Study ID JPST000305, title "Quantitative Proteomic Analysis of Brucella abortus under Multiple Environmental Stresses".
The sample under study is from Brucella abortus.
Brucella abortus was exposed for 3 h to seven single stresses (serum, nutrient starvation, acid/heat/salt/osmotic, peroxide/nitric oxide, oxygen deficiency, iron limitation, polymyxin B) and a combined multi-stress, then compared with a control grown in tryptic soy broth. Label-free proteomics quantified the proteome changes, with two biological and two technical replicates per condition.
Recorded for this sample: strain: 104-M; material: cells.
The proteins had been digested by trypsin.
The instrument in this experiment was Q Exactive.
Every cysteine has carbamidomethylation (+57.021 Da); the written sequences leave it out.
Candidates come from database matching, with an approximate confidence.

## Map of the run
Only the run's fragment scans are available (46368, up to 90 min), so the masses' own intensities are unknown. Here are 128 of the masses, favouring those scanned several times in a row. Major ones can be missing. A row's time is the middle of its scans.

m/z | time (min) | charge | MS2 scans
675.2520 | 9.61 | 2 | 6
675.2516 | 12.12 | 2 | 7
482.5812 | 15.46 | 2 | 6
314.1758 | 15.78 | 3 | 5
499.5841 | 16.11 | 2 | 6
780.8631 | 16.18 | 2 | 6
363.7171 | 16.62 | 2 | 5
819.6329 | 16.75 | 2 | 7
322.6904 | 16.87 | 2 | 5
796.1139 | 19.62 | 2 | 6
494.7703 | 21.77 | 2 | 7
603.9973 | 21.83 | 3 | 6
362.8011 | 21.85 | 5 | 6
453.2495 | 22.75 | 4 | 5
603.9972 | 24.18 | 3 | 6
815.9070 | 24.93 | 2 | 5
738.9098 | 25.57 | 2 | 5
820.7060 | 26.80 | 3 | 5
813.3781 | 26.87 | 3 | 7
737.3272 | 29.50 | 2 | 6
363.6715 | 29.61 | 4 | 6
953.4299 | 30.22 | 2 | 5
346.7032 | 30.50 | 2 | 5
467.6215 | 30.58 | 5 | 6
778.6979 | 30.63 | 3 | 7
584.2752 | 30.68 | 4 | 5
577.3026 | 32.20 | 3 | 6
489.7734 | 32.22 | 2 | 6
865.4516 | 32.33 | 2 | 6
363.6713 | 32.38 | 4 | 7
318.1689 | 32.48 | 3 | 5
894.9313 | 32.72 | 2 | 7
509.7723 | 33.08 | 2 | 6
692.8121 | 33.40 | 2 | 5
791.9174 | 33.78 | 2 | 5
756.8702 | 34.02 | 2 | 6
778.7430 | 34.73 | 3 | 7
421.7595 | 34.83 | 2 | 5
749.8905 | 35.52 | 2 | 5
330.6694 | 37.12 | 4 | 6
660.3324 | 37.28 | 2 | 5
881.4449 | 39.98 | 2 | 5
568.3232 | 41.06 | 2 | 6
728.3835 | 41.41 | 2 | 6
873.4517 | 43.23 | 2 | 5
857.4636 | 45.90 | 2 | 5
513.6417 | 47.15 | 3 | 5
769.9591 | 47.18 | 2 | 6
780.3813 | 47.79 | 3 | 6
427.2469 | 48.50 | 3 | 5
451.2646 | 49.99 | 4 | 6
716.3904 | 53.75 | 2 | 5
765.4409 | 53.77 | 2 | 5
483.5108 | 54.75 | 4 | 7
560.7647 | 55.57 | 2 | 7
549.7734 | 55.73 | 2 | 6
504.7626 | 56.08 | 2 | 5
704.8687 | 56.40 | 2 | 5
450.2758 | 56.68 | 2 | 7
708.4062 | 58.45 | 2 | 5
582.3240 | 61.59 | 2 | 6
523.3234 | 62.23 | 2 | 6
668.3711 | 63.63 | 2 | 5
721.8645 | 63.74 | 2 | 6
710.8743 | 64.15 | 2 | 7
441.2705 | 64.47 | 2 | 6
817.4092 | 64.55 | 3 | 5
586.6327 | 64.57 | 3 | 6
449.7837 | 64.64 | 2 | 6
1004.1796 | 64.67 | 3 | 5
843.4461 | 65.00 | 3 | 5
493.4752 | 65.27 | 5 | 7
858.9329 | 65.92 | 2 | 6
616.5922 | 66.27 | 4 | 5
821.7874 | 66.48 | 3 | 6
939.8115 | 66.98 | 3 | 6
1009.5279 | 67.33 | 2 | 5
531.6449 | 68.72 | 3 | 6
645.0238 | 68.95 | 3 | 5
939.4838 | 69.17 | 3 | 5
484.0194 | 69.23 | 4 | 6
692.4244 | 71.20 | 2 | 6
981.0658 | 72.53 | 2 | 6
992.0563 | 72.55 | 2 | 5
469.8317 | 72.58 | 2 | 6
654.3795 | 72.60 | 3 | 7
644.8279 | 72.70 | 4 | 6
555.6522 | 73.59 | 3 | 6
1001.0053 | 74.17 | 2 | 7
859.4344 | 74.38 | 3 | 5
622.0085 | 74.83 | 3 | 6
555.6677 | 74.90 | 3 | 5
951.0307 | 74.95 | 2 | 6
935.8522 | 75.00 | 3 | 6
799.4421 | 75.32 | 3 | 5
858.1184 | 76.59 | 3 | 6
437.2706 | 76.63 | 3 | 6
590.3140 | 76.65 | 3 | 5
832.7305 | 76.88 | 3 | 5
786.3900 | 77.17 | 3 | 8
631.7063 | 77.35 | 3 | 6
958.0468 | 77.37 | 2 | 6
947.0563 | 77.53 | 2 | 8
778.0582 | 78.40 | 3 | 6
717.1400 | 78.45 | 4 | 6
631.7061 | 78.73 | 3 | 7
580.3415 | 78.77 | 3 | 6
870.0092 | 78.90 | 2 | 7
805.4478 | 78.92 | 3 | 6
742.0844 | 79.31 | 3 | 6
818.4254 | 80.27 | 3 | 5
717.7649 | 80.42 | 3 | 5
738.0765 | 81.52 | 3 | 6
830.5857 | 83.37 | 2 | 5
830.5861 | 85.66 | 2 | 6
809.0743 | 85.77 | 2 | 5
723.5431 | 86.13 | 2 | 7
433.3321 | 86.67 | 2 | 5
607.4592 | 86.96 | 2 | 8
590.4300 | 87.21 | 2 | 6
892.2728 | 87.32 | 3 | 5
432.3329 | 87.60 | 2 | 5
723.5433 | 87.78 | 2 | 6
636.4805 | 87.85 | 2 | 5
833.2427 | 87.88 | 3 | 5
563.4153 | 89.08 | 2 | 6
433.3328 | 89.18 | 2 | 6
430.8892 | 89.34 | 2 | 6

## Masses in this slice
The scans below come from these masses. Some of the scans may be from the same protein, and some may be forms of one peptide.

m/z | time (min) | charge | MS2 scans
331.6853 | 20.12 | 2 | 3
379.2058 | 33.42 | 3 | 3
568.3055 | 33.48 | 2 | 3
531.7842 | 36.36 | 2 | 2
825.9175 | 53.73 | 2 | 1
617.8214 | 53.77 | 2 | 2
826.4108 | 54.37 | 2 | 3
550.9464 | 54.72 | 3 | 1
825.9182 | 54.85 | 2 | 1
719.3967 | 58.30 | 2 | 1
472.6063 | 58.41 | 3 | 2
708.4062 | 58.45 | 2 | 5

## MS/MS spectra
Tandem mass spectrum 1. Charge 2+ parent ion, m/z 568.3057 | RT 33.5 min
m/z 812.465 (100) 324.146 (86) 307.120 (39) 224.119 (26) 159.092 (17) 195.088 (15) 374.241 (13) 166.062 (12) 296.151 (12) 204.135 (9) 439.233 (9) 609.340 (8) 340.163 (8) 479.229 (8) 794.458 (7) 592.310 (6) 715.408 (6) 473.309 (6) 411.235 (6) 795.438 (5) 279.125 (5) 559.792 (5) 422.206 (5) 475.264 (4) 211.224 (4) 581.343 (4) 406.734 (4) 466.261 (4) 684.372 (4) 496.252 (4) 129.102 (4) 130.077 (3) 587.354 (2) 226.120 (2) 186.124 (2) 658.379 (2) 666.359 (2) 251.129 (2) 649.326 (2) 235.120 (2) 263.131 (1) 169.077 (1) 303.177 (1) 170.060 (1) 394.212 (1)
Assignment: WHPGANVGLGK (0.99)
Source protein: Large ribosomal subunit protein bL27 (rpmA, Q8VW58)
Fragment assignments: 129.102 [y1-H2O] | 159.092 [imm. W] | 186.124 [y2-H2O] | 204.135 [y2] | 226.120 [internal-PGA] | 235.120 [internal-HP] | 296.151 [a2] | 324.146 [b2] | 340.163 [internal-PGAN] | 374.241 [y4] | 406.734 [y9 2+] | 439.233 [internal-PGANV] | 473.309 [y5] | 475.264 [y10 2+] | 496.252 [internal-PGANVG] | 559.792 [parent-NH3 2+] | 587.354 [y6] | 715.408 [y8] | 795.438 [y9-NH3] | 812.465 [y9]

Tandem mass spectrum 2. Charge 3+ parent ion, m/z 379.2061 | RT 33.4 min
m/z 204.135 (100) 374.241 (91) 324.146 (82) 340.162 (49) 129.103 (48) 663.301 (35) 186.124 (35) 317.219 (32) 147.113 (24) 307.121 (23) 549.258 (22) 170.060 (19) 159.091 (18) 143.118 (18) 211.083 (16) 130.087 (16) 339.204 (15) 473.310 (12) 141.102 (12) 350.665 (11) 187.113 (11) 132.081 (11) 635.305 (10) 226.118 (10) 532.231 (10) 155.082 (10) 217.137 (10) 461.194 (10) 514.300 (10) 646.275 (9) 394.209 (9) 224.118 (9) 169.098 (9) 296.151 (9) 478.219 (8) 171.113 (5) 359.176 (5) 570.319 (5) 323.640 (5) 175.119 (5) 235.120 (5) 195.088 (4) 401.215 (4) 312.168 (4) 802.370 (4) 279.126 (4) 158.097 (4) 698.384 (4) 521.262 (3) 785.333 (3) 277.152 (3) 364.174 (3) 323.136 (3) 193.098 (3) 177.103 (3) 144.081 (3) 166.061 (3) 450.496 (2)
The same neutral mass as scan 1, in a different charge state and at about the same time. Recurring here: scan 1's b2, y2, y4 and y5.
Assignment: WHPGANVGLGK (0.99)
Source protein: Large ribosomal subunit protein bL27 (rpmA, Q8VW58)
Fragment assignments: 129.103 [y1-H2O] | 130.087 [y1-NH3] | 143.118 [internal-GL-CO] | 147.113 [y1] | 155.082 [internal-PG] | 159.091 [imm. W] | 171.113 [internal-GL] | 186.124 [y2-H2O] | 204.135 [y2] | 226.118 [internal-PGA] | 235.120 [internal-HP] | 296.151 [a2] | 317.219 [y3] | 323.640 [b6-NH3 2+] | 324.146 [b2] | 340.162 [internal-PGAN] | 374.241 [y4] | 473.310 [y5] | 478.219 [b4] | 521.262 [a5] | 549.258 [b5] | 635.305 [a6] | 646.275 [b6-NH3] | 663.301 [b6] | 698.384 [y8-NH3] | 802.370 [b8-NH3]

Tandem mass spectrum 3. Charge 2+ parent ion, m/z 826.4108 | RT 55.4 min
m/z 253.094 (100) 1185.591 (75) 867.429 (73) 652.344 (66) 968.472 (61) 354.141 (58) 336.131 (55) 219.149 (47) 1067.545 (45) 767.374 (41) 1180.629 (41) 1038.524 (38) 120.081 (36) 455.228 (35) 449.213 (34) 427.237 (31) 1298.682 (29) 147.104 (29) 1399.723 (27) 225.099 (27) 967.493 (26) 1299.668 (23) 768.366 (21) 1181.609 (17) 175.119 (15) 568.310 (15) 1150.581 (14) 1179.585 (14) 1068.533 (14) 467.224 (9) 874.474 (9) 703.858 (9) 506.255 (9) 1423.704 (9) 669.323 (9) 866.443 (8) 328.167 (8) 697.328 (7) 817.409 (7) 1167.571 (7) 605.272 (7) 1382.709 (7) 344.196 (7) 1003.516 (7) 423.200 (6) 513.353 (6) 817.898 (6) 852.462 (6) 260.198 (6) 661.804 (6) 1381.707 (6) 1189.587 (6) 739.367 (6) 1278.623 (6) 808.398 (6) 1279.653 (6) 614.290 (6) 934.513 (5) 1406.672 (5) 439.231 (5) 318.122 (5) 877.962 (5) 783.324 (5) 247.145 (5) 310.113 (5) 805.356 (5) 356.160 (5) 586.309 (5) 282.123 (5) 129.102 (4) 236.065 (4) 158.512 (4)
Assignment: DHTIFATVN[+0.9840]GSVSFR (0.99)
Source protein: Large ribosomal subunit protein bL27 (rpmA, Q8VW58)
Fragment assignments: 120.081 [imm. F] | 175.119 [y1] | 225.099 [a2] | 253.094 [b2] | 336.131 [b3-H2O] | 354.141 [b3] | 439.231 [a4] | 449.213 [b4-H2O] | 467.224 [b4] | 614.290 [b5] | 652.344 [y6] | 767.374 [y7] | 768.366 [b7-H2O] | 817.409 [parent-H2O 2+] | 817.898 [parent-NH3 2+] | 866.443 [y8] | 867.429 [b8-H2O] | 967.493 [y9] | 1038.524 [y10] | 1167.571 [y11-H2O] | 1185.591 [y11] | 1298.682 [y12] | 1381.707 [y13-H2O] | 1382.709 [y13-NH3] | 1399.723 [y13]

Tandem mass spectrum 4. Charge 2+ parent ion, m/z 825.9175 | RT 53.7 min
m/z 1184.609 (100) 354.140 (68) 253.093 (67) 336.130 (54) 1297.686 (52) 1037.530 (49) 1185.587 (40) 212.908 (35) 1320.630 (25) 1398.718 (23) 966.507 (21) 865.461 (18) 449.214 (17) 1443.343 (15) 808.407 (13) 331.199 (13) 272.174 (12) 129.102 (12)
Compared with scan 3, the neutral mass is about 0.99 Da lighter. Shared peaks include scan 3's b2 and b3. Moved by the same mass: scan 3's y8 to 865.461, y9 to 966.507, y10 to 1037.530, y11 to 1184.609, y12 to 1297.686.
Assignment: DHTIFATVNGSVSFR (0.90)
Source protein: Large ribosomal subunit protein bL27 (rpmA, Q8VW58)
Fragment assignments: 253.093 [b2] | 336.130 [b3-H2O] | 354.140 [b3] | 449.214 [b4-H2O] | 865.461 [y8] | 966.507 [y9] | 1037.530 [y10] | 1184.609 [y11] | 1297.686 [y12] | 1398.718 [y13]

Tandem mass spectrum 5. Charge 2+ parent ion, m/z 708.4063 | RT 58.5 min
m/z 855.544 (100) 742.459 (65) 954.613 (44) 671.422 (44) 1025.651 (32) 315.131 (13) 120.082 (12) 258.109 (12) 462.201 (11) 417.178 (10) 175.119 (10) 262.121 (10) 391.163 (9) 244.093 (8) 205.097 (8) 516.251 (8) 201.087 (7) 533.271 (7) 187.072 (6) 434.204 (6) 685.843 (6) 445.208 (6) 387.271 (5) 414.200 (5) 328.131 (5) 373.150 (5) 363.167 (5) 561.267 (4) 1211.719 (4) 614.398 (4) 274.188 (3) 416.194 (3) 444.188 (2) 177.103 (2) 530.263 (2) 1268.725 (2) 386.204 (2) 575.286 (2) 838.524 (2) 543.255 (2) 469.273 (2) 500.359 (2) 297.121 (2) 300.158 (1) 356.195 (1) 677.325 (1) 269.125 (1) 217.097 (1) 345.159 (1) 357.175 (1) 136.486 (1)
Assignment: FGGEAVLAGNIIVR (0.99)
Source protein: Large ribosomal subunit protein bL27 (rpmA, Q8VW58)
Fragment assignments: 120.082 [imm. F] | 175.119 [y1] | 177.103 [a2] | 187.072 [internal-GE] | 201.087 [internal-EA] | 205.097 [b2] | 244.093 [internal-GGE] | 258.109 [internal-GEA] | 262.121 [b3] | 274.188 [y2] | 300.158 [internal-EAV] | 315.131 [internal-GGEA] | 356.195 [internal-LAGN] | 363.167 [a4] | 373.150 [b4-H2O] | 387.271 [y3] | 391.163 [b4] | 434.204 [a5] | 444.188 [b5-H2O] | 462.201 [b5] | 500.359 [y4] | 533.271 [a6] | 543.255 [b6-H2O] | 561.267 [b6] | 614.398 [y5] | 671.422 [y6] | 742.459 [y7] | 838.524 [y8-NH3] | 855.544 [y8] | 954.613 [y9] | 1025.651 [y10] | 1211.719 [y12] | 1268.725 [y13]

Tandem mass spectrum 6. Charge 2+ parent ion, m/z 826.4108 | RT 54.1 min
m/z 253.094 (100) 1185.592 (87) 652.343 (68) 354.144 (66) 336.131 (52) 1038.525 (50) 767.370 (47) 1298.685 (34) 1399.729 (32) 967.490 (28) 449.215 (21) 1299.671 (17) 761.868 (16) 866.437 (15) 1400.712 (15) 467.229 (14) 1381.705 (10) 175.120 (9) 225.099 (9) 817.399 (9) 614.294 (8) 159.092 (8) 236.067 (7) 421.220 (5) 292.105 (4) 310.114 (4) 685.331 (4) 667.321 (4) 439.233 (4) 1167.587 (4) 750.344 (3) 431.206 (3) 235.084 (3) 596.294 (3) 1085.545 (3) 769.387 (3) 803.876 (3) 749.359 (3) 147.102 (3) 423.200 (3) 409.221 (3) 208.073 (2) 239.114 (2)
Same precursor as scan 3. The peaks in common include scan 3's y6, y7, y8, y9, y10, y11, y12 and y13.
Assignment: DHTIFATVN[+0.9840]GSVSFR (0.99)
Source protein: Large ribosomal subunit protein bL27 (rpmA, Q8VW58)
Fragment assignments: 175.120 [y1] | 225.099 [a2] | 235.084 [b2-H2O] | 239.114 [internal-HT] | 253.094 [b2] | 336.131 [b3-H2O] | 354.144 [b3] | 409.221 [y3] | 439.233 [a4] | 449.215 [b4-H2O] | 467.229 [b4] | 614.294 [b5] | 652.343 [y6] | 667.321 [b6-H2O] | 685.331 [b6] | 749.359 [y7-H2O] | 750.344 [y7-NH3] | 767.370 [y7] | 817.399 [parent-H2O 2+] | 866.437 [y8] | 967.490 [y9] | 1038.525 [y10] | 1167.587 [y11-H2O] | 1185.592 [y11] | 1298.685 [y12] | 1381.705 [y13-H2O] | 1399.729 [y13]

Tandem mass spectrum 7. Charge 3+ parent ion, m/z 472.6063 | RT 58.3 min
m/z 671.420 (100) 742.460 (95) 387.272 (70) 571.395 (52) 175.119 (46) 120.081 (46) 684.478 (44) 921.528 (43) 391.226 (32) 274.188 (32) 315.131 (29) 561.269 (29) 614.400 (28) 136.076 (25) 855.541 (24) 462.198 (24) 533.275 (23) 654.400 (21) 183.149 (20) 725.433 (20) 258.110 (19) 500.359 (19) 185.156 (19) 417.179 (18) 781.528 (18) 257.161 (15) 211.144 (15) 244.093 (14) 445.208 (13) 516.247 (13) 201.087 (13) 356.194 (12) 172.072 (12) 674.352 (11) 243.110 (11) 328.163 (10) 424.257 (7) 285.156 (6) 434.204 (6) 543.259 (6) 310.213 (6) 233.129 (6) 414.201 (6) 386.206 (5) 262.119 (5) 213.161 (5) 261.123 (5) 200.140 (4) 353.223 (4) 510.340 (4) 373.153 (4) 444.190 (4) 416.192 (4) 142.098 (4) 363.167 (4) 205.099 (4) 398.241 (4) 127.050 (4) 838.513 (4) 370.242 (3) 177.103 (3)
The same neutral mass as scan 5, at another charge and at about the same time. Recurring here: scan 5's y1, y2, y3, y4, y5, y6, y7 and y8.
Assignment: FGGEAVLAGNIIVR (0.99)
Source protein: Large ribosomal subunit protein bL27 (rpmA, Q8VW58)
Fragment assignments: 120.081 [imm. F] | 172.072 [internal-GN] | 175.119 [y1] | 177.103 [a2] | 201.087 [internal-EA] | 205.099 [b2] | 213.161 [internal-VL] | 243.110 [internal-AGN] | 244.093 [internal-GGE] | 257.161 [y2-NH3] | 258.110 [internal-GEA] | 262.119 [b3] | 274.188 [y2] | 285.156 [internal-GNI] | 315.131 [internal-GGEA] | 356.194 [internal-LAGN] | 370.242 [y3-NH3] | 373.153 [b4-H2O] | 387.272 [y3] | 398.241 [internal-GNII] | 434.204 [a5] | 444.190 [b5-H2O] | 462.198 [b5] | 500.359 [y4] | 533.275 [a6] | 543.259 [b6-H2O] | 561.269 [b6] | 614.400 [y5] | 654.400 [y6-NH3] | 671.420 [y6] | 674.352 [b7] | 725.433 [y7-NH3] | 742.460 [y7] | 838.513 [y8-NH3] | 855.541 [y8]

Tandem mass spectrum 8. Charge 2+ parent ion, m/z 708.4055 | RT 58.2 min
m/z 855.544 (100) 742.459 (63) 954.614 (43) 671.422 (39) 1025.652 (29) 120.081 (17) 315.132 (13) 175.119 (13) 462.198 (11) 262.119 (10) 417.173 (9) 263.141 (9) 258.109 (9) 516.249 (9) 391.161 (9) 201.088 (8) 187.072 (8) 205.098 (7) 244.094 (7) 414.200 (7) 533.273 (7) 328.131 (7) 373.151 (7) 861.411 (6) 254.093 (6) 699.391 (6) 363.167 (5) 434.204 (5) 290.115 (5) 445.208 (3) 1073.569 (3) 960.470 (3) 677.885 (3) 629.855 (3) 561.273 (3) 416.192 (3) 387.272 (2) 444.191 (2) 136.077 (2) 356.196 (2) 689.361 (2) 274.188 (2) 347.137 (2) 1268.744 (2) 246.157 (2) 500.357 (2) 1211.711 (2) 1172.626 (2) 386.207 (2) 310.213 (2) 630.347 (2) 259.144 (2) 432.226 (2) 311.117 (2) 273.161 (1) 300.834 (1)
Same neutral mass as scan 7, in a different charge state and at about the same time. The peaks in common include that scan's b6, y1, y2, y3, y4, y6, y7 and y8.
Assignment: FGGEAVLAGNIIVR (0.99)
Source protein: Large ribosomal subunit protein bL27 (rpmA, Q8VW58)
Fragment assignments: 120.081 [imm. F] | 175.119 [y1] | 187.072 [internal-GE] | 201.088 [internal-EA] | 205.098 [b2] | 244.094 [internal-GGE] | 258.109 [internal-GEA] | 262.119 [b3] | 274.188 [y2] | 315.132 [internal-GGEA] | 356.196 [internal-LAGN] | 363.167 [a4] | 373.151 [b4-H2O] | 387.272 [y3] | 391.161 [b4] | 434.204 [a5] | 444.191 [b5-H2O] | 462.198 [b5] | 500.357 [y4] | 533.273 [a6] | 561.273 [b6] | 671.422 [y6] | 742.459 [y7] | 855.544 [y8] | 954.614 [y9] | 1025.652 [y10] | 1211.711 [y12] | 1268.744 [y13]

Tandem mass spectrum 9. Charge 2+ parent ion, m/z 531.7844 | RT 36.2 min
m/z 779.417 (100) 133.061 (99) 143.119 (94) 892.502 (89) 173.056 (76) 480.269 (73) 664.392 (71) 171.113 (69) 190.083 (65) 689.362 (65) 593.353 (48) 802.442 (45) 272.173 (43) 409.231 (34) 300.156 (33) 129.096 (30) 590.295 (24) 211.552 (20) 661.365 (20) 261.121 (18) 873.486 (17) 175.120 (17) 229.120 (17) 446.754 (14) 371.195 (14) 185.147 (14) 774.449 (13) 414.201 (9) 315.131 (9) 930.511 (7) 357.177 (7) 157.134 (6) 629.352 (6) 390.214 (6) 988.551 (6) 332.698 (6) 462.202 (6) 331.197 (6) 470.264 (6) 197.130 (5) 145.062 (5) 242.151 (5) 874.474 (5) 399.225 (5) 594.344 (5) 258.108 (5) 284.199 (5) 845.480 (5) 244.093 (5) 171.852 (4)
Assignment: KFGGEAVLAGN (0.99)
Source protein: Large ribosomal subunit protein bL27 (rpmA, Q8VW58)
Fragment assignments: 133.061 [y1] | 173.056 [y2-NH3] | 190.083 [y2] | 242.151 [internal-LAG] | 244.093 [y3-NH3] | 258.108 [internal-GEA] | 261.121 [y3] | 284.199 [internal-AVL] | 300.156 [internal-EAV] | 315.131 [internal-GGEA] | 357.177 [y4-NH3] | 390.214 [b4] | 590.295 [b6] | 661.365 [a7] | 689.362 [b7] | 774.449 [a8] | 802.442 [b8] | 873.486 [b9] | 930.511 [b10]

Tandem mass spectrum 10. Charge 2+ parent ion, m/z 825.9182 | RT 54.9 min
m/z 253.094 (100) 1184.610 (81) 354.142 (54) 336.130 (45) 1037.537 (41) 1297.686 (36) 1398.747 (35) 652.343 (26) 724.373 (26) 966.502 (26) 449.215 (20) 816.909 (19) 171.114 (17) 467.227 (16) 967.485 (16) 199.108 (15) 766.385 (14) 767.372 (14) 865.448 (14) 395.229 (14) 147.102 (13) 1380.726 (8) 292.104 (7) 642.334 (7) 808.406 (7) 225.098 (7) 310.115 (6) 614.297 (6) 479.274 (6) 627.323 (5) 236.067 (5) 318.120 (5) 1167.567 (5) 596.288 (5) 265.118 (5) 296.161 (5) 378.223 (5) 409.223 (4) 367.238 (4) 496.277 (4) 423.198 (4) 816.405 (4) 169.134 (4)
Same precursor as scan 4. Shared peaks include that scan's b2, b3, y8, y9, y10, y11, y12 and y13.
Assignment: DHTIFATVNGSVSFR (0.99)
Source protein: Large ribosomal subunit protein bL27 (rpmA, Q8VW58)
Fragment assignments: 225.098 [a2] | 253.094 [b2] | 336.130 [b3-H2O] | 354.142 [b3] | 409.223 [y3] | 449.215 [b4-H2O] | 467.227 [b4] | 596.288 [b5-H2O] | 614.297 [b5] | 652.343 [y6] | 766.385 [y7] | 816.909 [parent-H2O 2+] | 865.448 [y8] | 966.502 [y9] | 1037.537 [y10] | 1167.567 [y11-NH3] | 1184.610 [y11] | 1297.686 [y12] | 1380.726 [y13-H2O] | 1398.747 [y13]

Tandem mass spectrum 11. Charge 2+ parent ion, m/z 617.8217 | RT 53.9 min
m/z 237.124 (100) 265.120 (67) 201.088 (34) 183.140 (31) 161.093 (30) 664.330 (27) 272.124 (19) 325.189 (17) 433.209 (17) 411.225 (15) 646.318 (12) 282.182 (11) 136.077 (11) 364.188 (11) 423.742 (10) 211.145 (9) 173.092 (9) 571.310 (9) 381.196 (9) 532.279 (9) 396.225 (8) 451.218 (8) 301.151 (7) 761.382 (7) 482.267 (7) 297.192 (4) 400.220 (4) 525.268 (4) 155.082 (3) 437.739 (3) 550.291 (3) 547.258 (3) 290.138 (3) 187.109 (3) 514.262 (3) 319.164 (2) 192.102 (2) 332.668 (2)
Assignment: TYVSVNPIAEAA (0.99)
Source protein: Large ribosomal subunit protein bL27 (rpmA, Q8VW58)
Fragment assignments: 136.077 [imm. Y] | 161.093 [y2] | 173.092 [internal-AE-CO] | 187.109 [internal-VS] | 201.088 [internal-AE] | 211.145 [internal-PI] | 237.124 [a2] | 265.120 [b2] | 272.124 [y3-H2O] | 282.182 [internal-PIA] | 290.138 [y3] | 301.151 [internal-SVN] | 325.189 [internal-NPI] | 364.188 [b3] | 396.225 [internal-NPIA] | 400.220 [internal-VSVN] | 411.225 [internal-PIAE] | 433.209 [b4-H2O] | 451.218 [b4] | 532.279 [b5-H2O] | 550.291 [b5] | 571.310 [y6] | 646.318 [b6-H2O] | 664.330 [b6] | 761.382 [b7]

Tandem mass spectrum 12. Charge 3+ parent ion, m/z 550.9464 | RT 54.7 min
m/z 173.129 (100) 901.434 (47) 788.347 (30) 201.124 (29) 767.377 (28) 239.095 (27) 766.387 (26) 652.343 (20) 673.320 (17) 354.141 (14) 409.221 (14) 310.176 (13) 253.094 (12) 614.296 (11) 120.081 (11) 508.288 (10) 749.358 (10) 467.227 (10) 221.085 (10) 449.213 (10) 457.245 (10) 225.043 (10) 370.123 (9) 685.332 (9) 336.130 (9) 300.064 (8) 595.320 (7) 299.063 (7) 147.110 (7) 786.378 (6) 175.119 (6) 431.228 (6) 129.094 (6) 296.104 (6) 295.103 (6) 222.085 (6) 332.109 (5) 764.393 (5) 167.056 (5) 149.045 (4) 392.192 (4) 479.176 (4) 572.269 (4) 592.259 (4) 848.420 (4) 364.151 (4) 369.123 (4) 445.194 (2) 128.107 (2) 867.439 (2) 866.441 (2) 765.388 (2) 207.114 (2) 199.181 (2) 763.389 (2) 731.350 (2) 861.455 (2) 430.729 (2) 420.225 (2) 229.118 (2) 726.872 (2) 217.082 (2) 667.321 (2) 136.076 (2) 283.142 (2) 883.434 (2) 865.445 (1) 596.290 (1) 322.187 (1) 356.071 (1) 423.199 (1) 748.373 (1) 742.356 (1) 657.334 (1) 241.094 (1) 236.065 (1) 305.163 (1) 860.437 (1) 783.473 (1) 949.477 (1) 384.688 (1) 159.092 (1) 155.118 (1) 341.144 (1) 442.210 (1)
The same neutral mass as scan 4, at another charge. Recurring here: that scan's b2, b3 and y8.
Assignment: DHTIFATVNGSVSFR (0.99)
Source protein: Large ribosomal subunit protein bL27 (rpmA, Q8VW58)
Fragment assignments: 120.081 [imm. F] | 175.119 [y1] | 253.094 [b2] | 305.163 [y2-NH3] | 322.187 [y2] | 336.130 [b3-H2O] | 354.141 [b3] | 384.688 [b7-H2O 2+] | 392.192 [y3-NH3] | 409.221 [y3] | 449.213 [b4-H2O] | 467.227 [b4] | 508.288 [y4] | 572.269 [b11 2+] | 595.320 [y5] | 596.290 [b5-H2O] | 614.296 [b5] | 652.343 [y6] | 657.334 [a6] | 667.321 [b6-H2O] | 685.332 [b6] | 748.373 [y7-H2O] | 749.358 [y7-NH3] | 766.387 [y7] | 786.378 [b7] | 848.420 [y8-NH3] | 865.445 [y8] | 867.439 [b8-H2O] | 949.477 [y9-NH3]

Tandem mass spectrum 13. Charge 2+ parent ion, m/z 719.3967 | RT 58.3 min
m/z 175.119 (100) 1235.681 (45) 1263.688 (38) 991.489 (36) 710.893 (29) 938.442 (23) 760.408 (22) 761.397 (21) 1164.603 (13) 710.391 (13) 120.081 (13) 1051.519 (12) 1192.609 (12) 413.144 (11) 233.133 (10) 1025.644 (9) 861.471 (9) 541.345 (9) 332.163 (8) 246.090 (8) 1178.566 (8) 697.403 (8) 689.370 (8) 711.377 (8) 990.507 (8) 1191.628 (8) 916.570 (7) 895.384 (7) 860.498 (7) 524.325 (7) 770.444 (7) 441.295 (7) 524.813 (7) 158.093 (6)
Assignment: no confident match

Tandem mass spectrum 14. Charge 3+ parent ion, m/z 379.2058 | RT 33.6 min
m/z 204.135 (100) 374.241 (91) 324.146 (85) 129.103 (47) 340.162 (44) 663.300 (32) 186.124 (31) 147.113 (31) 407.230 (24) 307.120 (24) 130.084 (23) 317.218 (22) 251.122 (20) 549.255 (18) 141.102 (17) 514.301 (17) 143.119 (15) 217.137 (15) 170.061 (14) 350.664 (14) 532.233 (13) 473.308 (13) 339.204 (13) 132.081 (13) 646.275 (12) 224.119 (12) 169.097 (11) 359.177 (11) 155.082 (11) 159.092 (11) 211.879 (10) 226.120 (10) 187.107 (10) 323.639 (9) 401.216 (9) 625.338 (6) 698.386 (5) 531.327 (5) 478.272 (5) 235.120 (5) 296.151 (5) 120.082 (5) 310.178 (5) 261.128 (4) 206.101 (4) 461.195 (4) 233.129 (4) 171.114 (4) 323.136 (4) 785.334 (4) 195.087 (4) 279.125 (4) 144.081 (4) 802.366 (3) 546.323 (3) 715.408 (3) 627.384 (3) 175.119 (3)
Same precursor as scan 2 and at about the same time. Recurring here: scan 2's b2, b5, b6, y1, y2, y3, y4 and y5.
Assignment: WHPGANVGLGK (0.99)
Source protein: Large ribosomal subunit protein bL27 (rpmA, Q8VW58)
Fragment assignments: 129.103 [y1-H2O] | 130.084 [y1-NH3] | 143.119 [internal-GL-CO] | 147.113 [y1] | 155.082 [internal-PG] | 159.092 [imm. W] | 171.114 [internal-GL] | 186.124 [y2-H2O] | 187.107 [y2-NH3] | 204.135 [y2] | 226.120 [internal-PGA] | 235.120 [internal-HP] | 296.151 [a2] | 317.218 [y3] | 323.639 [b6-NH3 2+] | 324.146 [b2] | 340.162 [internal-PGAN] | 374.241 [y4] | 473.308 [y5] | 549.255 [b5] | 646.275 [b6-NH3] | 663.300 [b6] | 698.386 [y8-NH3] | 715.408 [y8] | 802.366 [b8-NH3]

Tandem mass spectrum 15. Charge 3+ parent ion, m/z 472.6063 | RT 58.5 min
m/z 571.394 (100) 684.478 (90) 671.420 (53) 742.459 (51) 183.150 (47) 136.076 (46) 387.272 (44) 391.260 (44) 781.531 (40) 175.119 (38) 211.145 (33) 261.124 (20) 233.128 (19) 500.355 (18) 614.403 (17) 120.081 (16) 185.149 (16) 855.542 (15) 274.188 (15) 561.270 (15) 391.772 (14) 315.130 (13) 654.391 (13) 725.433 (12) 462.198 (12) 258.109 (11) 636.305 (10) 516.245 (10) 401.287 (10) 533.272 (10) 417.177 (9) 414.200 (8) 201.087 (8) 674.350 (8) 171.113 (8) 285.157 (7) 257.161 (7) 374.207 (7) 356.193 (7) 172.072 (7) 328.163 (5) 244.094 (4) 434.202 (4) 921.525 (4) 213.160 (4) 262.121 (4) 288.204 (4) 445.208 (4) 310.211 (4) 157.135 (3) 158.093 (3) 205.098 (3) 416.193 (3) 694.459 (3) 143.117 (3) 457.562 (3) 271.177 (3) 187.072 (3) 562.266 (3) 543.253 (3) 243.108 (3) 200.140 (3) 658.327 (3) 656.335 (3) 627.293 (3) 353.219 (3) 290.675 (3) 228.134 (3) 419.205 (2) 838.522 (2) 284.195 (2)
Same precursor as scan 7 and at about the same time. The peaks in common include that scan's y1, y2, y3, y4, y5, y6, y7 and y8.
Assignment: FGGEAVLAGNIIVR (0.99)
Source protein: Large ribosomal subunit protein bL27 (rpmA, Q8VW58)
Fragment assignments: 120.081 [imm. F] | 158.093 [y1-NH3] | 175.119 [y1] | 205.098 [b2] | 243.108 [internal-AGN] | 244.094 [internal-GGE] | 257.161 [y2-NH3] | 258.109 [internal-GEA] | 262.121 [b3] | 274.188 [y2] | 284.195 [internal-AVL] | 285.157 [internal-GNI] | 315.130 [internal-GGEA] | 356.193 [internal-LAGN] | 387.272 [y3] | 434.202 [a5] | 462.198 [b5] | 500.355 [y4] | 533.272 [a6] | 543.253 [b6-H2O] | 561.270 [b6] | 614.403 [y5] | 654.391 [y6-NH3] | 656.335 [b7-H2O] | 671.420 [y6] | 674.350 [b7] | 725.433 [y7-NH3] | 742.459 [y7] | 838.522 [y8-NH3] | 855.542 [y8]
Probable second peptide in the scan: YPLVAILR (2+), giving 261.124 [b2] | 288.204 [y2] | 374.207 [b3] | 401.287 [y3] | 571.394 [y5] | 684.478 [y6] | 781.531 [y7]

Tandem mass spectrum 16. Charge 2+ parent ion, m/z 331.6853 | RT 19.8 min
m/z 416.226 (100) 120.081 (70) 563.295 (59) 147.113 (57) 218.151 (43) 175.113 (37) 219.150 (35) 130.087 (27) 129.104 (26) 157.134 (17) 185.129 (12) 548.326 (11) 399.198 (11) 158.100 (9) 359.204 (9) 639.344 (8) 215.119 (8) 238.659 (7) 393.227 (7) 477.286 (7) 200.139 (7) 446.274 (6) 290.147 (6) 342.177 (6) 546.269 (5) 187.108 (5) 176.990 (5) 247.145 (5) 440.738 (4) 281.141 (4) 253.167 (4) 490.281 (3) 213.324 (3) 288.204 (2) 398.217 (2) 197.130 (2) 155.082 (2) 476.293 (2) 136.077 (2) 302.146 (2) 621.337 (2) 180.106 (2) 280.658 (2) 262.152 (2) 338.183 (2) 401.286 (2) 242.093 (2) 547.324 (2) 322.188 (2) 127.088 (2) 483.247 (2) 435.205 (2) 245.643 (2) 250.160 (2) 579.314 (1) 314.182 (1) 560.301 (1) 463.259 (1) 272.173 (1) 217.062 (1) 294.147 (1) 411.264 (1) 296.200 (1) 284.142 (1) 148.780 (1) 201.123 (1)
Assignment: no reliable match

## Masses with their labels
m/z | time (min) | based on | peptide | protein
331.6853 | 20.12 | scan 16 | unknown | -
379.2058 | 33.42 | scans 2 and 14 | WHPGANVGLGK | rpmA
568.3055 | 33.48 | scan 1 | WHPGANVGLGK | rpmA
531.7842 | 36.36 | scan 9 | KFGGEAVLAGN | rpmA
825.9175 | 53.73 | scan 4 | DHTIFATVNGSVSFR | rpmA
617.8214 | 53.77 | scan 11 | TYVSVNPIAEAA | rpmA
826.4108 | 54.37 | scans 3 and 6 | DHTIFATVN[+0.9840]GSVSFR | rpmA
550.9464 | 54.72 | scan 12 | DHTIFATVNGSVSFR | rpmA
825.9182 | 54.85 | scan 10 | DHTIFATVNGSVSFR | rpmA
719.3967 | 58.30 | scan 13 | unknown | -
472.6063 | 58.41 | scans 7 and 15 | FGGEAVLAGNIIVR | rpmA
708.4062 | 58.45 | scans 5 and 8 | FGGEAVLAGNIIVR | rpmA

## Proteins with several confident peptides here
- Scans 1, 2, 3, 4, 5, 6, 7, 8, 9, 10, 11, 12, 14 and 15: 5 peptides of Large ribosomal subunit protein bL27 (rpmA, Q8VW58). These scans cover residues 25-39, 45-70 and 77-88 of its 89 residues.